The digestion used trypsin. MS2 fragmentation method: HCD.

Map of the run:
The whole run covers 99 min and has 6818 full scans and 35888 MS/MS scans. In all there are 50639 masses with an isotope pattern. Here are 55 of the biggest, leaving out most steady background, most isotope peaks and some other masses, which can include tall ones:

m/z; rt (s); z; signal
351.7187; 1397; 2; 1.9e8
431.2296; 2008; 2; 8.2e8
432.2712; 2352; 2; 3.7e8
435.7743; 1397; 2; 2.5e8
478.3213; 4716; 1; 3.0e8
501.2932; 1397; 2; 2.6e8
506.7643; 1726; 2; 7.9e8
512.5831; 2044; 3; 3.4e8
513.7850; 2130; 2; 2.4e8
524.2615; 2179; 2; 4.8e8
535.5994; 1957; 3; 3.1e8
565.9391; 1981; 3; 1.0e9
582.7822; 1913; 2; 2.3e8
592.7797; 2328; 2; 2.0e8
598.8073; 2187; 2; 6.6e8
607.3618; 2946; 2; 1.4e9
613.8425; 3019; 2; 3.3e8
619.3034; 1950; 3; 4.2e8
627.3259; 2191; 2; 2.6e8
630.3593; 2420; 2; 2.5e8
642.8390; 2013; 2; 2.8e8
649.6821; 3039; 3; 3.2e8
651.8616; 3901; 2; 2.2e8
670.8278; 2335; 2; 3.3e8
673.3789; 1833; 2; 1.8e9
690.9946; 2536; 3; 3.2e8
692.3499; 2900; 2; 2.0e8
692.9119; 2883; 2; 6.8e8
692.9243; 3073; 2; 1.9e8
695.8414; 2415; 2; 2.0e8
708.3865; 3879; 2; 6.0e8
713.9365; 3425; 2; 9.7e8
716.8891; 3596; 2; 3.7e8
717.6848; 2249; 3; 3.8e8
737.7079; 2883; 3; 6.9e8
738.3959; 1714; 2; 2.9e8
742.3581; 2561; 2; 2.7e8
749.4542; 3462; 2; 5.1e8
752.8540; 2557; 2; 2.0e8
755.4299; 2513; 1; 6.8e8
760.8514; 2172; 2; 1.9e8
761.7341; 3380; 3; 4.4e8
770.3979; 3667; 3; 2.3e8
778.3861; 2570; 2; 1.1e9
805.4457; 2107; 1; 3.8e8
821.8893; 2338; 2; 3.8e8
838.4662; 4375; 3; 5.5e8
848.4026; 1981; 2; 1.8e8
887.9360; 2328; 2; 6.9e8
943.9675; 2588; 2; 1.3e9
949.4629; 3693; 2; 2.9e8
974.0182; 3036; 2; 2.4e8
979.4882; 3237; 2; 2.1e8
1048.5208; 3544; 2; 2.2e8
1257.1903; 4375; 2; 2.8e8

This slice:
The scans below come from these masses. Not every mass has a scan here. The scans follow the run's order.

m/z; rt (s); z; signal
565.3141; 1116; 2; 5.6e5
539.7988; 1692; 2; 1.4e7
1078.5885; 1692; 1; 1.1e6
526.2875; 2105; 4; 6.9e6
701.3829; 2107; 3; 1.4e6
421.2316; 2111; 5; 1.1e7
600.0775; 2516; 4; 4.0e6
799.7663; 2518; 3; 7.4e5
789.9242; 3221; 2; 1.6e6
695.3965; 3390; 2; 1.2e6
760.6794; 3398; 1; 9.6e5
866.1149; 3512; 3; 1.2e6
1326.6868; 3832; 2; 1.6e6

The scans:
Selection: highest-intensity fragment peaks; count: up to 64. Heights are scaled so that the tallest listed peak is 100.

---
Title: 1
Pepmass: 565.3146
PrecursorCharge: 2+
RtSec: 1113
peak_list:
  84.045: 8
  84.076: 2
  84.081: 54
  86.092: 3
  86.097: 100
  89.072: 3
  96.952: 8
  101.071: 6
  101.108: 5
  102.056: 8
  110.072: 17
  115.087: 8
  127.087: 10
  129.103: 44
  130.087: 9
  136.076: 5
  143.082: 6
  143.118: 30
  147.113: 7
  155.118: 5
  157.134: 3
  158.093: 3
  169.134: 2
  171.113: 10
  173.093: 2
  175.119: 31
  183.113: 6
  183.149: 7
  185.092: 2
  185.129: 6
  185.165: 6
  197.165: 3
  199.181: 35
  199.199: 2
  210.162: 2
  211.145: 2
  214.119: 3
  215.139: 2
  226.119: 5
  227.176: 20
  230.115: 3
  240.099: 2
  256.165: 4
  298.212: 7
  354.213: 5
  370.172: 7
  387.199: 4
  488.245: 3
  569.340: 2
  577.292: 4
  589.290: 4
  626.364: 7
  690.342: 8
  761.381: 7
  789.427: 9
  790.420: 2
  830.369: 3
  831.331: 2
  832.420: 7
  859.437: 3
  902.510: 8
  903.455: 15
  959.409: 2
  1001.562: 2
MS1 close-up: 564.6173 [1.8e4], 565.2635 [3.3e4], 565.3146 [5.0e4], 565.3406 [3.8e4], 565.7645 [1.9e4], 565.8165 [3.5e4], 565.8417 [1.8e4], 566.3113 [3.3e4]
Interpretation: LLAAATTTPDR (99%)
Annotation: {"imm(L/I)": 86.097, "a2": 199.181, "y1": 175.119, "b2": 227.176, "y9": 903.455, "internal-AA-CO": 115.087, "y6": 690.342, "y7": 761.381, "b3": 298.212, "y8": 832.420, "y3-NH3": 370.172, "internal-AA": 143.082, "internal-LA": 185.129, "y3": 387.199, "y5": 589.290, "internal-LAA": 256.165, "y4": 488.245, "internal-AAA": 214.119, "y1-NH3": 158.093, "internal-LA-CO": 157.134, "internal-AT": 173.093}

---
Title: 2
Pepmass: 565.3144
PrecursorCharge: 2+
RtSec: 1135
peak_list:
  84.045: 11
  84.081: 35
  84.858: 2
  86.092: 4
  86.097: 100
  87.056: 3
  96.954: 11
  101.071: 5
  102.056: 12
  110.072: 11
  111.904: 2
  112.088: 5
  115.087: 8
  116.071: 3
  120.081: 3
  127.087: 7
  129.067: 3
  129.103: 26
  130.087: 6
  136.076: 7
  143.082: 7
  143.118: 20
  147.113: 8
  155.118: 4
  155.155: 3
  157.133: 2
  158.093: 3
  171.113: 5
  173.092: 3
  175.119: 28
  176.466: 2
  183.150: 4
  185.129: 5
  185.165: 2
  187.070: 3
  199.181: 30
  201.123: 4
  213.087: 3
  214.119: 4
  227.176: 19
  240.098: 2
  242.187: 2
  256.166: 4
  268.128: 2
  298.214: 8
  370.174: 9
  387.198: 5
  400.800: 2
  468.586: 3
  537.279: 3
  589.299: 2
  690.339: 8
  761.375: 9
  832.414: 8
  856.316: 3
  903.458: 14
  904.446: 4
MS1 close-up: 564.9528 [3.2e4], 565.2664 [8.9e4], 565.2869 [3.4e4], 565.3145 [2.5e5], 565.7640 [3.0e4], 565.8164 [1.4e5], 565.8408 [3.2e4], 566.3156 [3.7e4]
Same precursor as scan 1 and at about the same time. Shared peaks include that scan's b3, y1, y3, y5, y6, y7, y8 and y9.
Interpretation: LLAAATTTPDR (99%)
Annotation: {"imm(L/I)": 86.097, "a2": 199.181, "y1": 175.119, "b2": 227.176, "y9": 903.458, "y3-NH3": 370.174, "y7": 761.375, "y6": 690.339, "b3": 298.214, "y8": 832.414, "internal-AA-CO": 115.087, "internal-AA": 143.082, "y3": 387.198, "internal-LA": 185.129, "imm(R-NH3)": 112.088, "internal-AAA": 214.119, "internal-LAA": 256.166, "y1-NH3": 158.093, "internal-PD": 213.087, "internal-AT": 173.092, "y5": 589.299, "internal-LA-CO": 157.133}

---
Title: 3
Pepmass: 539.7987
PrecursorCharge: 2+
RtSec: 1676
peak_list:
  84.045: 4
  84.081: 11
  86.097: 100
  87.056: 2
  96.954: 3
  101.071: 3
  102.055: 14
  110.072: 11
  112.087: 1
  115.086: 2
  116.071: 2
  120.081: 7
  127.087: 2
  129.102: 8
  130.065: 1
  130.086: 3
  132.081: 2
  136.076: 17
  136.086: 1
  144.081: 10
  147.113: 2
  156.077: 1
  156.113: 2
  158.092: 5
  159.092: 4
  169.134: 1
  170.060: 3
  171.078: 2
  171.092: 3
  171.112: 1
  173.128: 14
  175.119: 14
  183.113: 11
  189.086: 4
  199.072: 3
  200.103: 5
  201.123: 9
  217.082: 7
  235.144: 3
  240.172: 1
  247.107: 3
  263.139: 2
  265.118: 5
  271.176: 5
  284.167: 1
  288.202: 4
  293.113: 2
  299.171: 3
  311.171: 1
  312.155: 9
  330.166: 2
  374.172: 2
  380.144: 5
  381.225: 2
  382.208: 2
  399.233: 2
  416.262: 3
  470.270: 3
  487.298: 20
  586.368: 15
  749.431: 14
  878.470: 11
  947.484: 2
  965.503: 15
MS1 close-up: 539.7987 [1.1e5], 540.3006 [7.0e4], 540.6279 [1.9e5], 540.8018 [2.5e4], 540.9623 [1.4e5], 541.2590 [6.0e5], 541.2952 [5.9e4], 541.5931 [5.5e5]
Interpretation: ISEYVAQLR (99%)
Annotation: {"imm(L/I)": 86.097, "y4": 487.298, "imm(Y)": 136.076, "y8": 965.503, "y5": 586.368, "y1": 175.119, "y6": 749.431, "a2": 173.128, "imm(E)": 102.055, "b2-H2O": 183.113, "y7": 878.470, "b2": 201.123, "b3-H2O": 312.155, "internal-SE": 217.082, "internal-SEY": 380.144, "y1-NH3": 158.092, "y2-NH3": 271.176, "internal-EY-CO": 265.118, "internal-AQ": 200.103, "internal-SE-CO": 189.086, "imm(E-H2O)": 84.045, "y2": 288.202, "imm(Q)": 101.071, "y3": 416.262, "internal-YV-CO": 235.144, "internal-SE-H2O": 199.072, "y4-NH3": 470.270, "internal-VAQ": 299.171, "y3-NH3": 399.233, "internal-EY": 293.113, "internal-YV": 263.139, "b3": 330.166, "imm(R-NH3)": 112.087, "internal-VA": 171.112}

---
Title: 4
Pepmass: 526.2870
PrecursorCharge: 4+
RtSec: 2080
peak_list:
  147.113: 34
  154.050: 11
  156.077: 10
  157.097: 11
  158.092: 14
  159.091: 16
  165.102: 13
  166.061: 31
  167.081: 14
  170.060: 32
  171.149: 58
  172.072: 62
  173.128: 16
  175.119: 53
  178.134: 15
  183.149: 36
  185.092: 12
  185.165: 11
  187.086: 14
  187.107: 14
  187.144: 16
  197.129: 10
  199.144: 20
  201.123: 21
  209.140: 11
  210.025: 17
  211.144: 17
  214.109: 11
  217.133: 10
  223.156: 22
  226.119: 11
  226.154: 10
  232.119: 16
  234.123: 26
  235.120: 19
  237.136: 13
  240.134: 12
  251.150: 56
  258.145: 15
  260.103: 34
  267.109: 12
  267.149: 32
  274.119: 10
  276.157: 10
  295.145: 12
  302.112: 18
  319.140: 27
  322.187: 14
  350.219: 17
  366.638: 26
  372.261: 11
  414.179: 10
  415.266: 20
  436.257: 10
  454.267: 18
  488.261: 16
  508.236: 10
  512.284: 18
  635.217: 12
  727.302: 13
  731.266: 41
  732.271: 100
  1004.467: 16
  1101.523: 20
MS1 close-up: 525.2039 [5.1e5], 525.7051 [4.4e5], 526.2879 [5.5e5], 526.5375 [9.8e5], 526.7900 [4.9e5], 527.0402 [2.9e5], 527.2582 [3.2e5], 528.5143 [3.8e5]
Interpretation: VVLHPIKDVPSEFEHVEK (90%)
Annotation: {"a2": 171.149, "y1": 147.113, "b2": 199.144, "y9": 1101.523, "y4": 512.284, "y8": 1004.467, "y2-H2O": 258.145, "y2": 276.157}

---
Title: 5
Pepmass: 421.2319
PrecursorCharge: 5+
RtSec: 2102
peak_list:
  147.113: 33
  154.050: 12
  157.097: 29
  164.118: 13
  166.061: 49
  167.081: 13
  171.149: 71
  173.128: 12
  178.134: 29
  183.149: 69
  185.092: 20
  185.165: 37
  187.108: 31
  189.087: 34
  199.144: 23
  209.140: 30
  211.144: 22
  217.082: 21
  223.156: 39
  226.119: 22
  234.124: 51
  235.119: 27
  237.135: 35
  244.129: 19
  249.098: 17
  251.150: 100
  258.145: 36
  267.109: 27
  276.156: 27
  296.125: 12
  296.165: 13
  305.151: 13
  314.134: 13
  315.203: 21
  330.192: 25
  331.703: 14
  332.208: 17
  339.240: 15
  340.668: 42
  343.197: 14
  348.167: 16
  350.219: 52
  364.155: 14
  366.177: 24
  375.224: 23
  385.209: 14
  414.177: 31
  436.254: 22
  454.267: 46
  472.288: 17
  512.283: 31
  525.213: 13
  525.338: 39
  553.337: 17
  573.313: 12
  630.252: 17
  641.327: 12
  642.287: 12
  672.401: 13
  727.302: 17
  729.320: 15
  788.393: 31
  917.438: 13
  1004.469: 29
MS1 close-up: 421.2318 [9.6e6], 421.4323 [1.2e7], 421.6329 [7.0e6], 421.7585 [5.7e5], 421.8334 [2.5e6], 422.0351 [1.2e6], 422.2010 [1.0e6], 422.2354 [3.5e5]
Same neutral mass as scan 4, in a different charge state and at about the same time. Recurring here: that scan's b2, y1, y2, y4 and y8.
Interpretation: VVLHPIKDVPSEFEHVEK (99%)
Annotation: {"a2": 171.149, "y2-H2O": 258.145, "y1": 147.113, "y6": 788.393, "y4": 512.283, "y8": 1004.469, "y2": 276.156, "b2": 199.144, "y3": 375.224, "y7": 917.438, "y5": 641.327}

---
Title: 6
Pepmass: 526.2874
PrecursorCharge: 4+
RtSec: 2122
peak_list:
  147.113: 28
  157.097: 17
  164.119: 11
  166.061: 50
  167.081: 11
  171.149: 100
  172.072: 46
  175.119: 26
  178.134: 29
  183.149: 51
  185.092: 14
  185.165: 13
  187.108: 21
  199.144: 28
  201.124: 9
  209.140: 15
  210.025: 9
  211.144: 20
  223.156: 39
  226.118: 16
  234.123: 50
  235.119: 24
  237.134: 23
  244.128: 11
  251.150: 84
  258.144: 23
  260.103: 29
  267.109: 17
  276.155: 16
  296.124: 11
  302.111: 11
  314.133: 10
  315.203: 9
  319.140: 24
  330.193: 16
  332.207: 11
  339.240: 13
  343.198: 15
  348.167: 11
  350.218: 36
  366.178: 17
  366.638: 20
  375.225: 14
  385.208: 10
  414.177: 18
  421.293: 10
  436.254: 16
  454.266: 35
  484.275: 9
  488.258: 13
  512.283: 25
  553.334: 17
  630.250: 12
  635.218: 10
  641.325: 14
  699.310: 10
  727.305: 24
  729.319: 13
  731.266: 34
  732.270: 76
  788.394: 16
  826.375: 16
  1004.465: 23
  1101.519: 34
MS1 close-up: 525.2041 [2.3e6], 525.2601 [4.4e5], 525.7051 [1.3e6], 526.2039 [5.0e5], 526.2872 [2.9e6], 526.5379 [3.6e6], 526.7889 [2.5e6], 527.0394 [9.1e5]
The same precursor as scan 4. Recurring here: scan 4's b2, y1, y2, y4, y8 and y9.
Interpretation: VVLHPIKDVPSEFEHVEK (99%)
Annotation: {"a2": 171.149, "internal-VLH": 350.218, "internal-PIKD": 454.266, "y9": 1101.519, "b2": 199.144, "y1": 147.113, "y4": 512.283, "internal-PSEFEH": 727.305, "y2-H2O": 258.144, "y8": 1004.465, "internal-FEH": 414.177, "internal-PIKDV": 553.334, "internal-EHV": 366.178, "y2": 276.155, "y6": 788.394, "internal-KDV": 343.198, "y3": 375.225, "y5": 641.325, "internal-PIK": 339.240, "internal-EHV-H2O": 348.167, "internal-PSE-H2O": 296.124, "internal-PSE": 314.133}

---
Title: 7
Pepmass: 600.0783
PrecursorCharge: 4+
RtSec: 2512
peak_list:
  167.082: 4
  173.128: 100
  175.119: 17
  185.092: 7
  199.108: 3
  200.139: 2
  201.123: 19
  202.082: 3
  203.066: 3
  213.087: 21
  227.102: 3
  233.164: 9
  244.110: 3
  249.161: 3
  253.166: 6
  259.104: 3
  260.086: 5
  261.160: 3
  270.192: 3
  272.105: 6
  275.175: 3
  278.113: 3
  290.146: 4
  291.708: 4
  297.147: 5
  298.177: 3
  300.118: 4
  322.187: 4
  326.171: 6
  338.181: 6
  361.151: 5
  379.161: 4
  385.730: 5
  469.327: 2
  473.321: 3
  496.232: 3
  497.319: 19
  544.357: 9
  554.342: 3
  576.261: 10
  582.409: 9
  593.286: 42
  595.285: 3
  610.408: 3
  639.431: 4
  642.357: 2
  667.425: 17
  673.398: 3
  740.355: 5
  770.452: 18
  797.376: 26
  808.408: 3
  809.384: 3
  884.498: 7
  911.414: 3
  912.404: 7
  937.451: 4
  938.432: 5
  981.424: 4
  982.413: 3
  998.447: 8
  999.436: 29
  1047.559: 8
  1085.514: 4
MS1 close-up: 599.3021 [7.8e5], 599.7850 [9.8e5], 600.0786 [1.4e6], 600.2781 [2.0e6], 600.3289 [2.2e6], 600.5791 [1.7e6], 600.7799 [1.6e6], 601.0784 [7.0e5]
Interpretation: LRLNIGPSSSPDIYNPEAGRIK (90%)
Annotation: {"b4": 497.319, "y7": 770.452, "b6": 667.425, "y5": 544.357, "a5": 582.409, "y9": 1047.559, "y8": 884.498, "b2-NH3": 253.166, "y7 2+": 385.730, "a6": 639.431, "b5": 610.408, "b4 2+": 249.161, "y6": 673.398, "b2": 270.192, "y4": 473.321, "y15-H2O 2+": 808.408, "y3-NH3 2+": 200.139, "a4": 469.327}

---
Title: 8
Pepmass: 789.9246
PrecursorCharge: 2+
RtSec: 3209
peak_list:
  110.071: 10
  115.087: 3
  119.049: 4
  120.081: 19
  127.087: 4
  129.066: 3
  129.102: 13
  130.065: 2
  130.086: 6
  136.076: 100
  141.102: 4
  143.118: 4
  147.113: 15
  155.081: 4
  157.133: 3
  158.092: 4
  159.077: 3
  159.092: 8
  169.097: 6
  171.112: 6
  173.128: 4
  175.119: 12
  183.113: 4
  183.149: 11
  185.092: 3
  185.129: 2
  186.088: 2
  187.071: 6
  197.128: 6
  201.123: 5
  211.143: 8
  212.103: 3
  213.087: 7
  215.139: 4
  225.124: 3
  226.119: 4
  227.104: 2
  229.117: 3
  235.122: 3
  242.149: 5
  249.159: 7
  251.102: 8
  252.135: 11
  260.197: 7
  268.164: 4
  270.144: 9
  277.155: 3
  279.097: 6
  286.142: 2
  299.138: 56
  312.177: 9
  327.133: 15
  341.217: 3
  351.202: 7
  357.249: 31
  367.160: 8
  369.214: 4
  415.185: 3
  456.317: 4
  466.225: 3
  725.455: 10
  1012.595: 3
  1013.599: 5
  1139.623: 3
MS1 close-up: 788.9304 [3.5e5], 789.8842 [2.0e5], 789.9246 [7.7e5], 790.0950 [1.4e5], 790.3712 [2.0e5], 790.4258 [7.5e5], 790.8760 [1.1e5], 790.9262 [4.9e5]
Interpretation: YYIGEIDPATVPLK (99%)
Annotation: {"imm(Y)": 136.076, "a2": 299.138, "y3": 357.249, "y1": 147.113, "b2": 327.133, "y1-H2O": 129.102, "internal-PAT-H2O": 252.135, "internal-PL-CO": 183.149, "y7": 725.455, "internal-PAT": 270.144, "internal-PL": 211.143, "internal-YI-CO": 249.159, "y2": 260.197, "internal-DP": 213.087, "y1-NH3": 130.086, "internal-GE": 187.071, "internal-PA": 169.097, "internal-IG": 171.112, "internal-VP": 197.128, "internal-TV": 201.123, "internal-TV-H2O": 183.113, "internal-TV-CO": 173.128, "y4": 456.317, "internal-PA-CO": 141.102, "internal-PATV": 369.214, "internal-IG-CO": 143.118, "internal-DP-CO": 185.092, "internal-YI": 277.155, "internal-ID": 229.117, "y11": 1139.623, "internal-GE-CO": 159.077}

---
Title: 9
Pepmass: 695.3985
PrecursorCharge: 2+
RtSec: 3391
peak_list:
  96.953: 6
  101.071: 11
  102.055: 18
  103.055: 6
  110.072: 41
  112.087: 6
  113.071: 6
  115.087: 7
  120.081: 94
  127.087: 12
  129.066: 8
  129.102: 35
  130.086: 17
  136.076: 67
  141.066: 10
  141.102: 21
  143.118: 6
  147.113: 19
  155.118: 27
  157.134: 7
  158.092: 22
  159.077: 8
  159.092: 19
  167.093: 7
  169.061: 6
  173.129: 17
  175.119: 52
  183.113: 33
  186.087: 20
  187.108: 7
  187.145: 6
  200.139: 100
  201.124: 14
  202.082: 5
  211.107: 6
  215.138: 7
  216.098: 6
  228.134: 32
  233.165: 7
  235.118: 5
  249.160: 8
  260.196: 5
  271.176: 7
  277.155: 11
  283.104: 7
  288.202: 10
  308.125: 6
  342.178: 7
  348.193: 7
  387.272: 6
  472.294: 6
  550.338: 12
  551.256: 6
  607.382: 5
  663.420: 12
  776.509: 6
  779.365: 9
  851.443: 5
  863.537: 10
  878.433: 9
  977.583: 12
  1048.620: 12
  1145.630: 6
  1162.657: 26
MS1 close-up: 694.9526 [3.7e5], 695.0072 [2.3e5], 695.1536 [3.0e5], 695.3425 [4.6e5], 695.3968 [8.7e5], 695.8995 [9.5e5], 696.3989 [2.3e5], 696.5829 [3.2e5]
Interpretation: NINANSLLYVIR (99%)
Annotation: {"a2": 200.139, "imm(Y)": 136.076, "y1": 175.119, "b2": 228.134, "y10": 1162.657, "y1-NH3": 158.092, "y8": 977.583, "y4": 550.338, "y9": 1048.620, "y5": 663.420, "y7": 863.537, "y2": 288.202, "y2-NH3": 271.176, "b3": 342.178, "y3": 387.272, "b2-NH3": 211.107, "y6": 776.509, "imm(R-NH3)": 112.087, "y10-NH3": 1145.630}

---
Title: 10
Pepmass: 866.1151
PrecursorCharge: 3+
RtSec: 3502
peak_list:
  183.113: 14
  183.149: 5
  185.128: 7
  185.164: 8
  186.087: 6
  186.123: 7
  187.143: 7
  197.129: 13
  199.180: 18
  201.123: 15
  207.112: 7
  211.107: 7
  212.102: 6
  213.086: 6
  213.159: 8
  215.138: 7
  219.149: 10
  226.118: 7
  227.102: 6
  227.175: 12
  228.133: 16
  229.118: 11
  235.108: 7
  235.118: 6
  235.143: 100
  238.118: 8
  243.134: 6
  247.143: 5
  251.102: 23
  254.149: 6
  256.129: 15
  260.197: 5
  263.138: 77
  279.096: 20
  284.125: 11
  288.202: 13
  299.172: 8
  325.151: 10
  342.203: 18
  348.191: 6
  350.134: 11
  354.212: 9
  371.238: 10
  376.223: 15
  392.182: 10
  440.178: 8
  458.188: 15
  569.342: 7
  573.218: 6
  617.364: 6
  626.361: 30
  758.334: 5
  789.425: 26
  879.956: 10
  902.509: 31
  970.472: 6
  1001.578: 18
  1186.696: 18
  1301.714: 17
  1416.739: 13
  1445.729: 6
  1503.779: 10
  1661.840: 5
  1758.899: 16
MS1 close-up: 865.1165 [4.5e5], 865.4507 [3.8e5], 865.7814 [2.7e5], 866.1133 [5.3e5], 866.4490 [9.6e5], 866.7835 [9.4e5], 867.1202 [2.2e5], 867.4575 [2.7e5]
Interpretation: YVLLDYAPGTSNDK[Carboxymethyl]VLYGPTPVR (70%)
Annotation: {"a2": 235.143, "b2": 263.138, "y8": 902.509, "y6": 626.361, "y7": 789.425, "internal-DY-CO": 251.102, "internal-DY": 279.096, "y9": 1001.578, "internal-LLD": 342.203, "internal-LL-CO": 199.180, "y16": 1758.899, "y4-NH3 2+": 228.133, "internal-LD-CO": 201.123, "internal-PGT": 256.129, "b3": 376.223, "internal-PV": 197.129, "y12": 1416.739, "internal-LL": 227.175, "internal-LD": 229.118, "internal-DYA": 350.134, "y16 2+": 879.956, "y3": 371.238, "y13": 1503.779, "internal-LDY": 392.182, "y3-NH3": 354.212, "internal-VL": 213.159, "internal-VL-CO": 185.164, "internal-PGT-H2O": 238.118, "internal-YA": 235.108, "internal-APG": 226.118, "y5": 569.342, "internal-YA-CO": 207.112, "y3 2+": 186.123, "y15": 1661.840}

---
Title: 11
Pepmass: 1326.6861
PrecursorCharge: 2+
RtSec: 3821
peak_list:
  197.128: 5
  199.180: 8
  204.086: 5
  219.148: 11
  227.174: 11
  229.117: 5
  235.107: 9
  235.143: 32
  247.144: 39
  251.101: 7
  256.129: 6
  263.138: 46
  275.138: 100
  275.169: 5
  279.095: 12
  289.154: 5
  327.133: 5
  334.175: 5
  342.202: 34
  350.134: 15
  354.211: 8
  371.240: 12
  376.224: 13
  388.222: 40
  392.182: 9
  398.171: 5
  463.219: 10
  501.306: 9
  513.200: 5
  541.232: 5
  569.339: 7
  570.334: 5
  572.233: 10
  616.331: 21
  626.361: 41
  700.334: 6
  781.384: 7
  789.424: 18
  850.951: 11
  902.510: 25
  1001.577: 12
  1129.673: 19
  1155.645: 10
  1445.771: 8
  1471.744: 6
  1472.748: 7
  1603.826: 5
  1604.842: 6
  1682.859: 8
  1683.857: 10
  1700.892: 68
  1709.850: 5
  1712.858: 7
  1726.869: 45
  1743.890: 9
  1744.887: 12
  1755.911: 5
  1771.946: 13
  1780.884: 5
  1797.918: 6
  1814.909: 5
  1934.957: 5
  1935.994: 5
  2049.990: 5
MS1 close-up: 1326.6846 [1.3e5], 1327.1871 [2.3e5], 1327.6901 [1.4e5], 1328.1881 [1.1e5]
Interpretation: not identified

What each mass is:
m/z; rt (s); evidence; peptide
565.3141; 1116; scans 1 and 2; LLAAATTTPDR
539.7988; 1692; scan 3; ISEYVAQLR
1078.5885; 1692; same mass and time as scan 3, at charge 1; ISEYVAQLR
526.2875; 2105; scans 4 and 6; VVLHPIKDVPSEFEHVEK
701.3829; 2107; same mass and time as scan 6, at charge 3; VVLHPIKDVPSEFEHVEK
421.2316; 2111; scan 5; VVLHPIKDVPSEFEHVEK
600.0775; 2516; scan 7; LRLNIGPSSSPDIYNPEAGRIK
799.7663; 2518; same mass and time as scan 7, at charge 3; LRLNIGPSSSPDIYNPEAGRIK
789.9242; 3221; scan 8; YYIGEIDPATVPLK
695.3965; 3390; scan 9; NINANSLLYVIR
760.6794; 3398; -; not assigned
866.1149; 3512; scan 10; YVLLDYAPGTSNDK[Carboxymethyl]VLYGPTPVR (uncertain)
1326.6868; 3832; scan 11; not assigned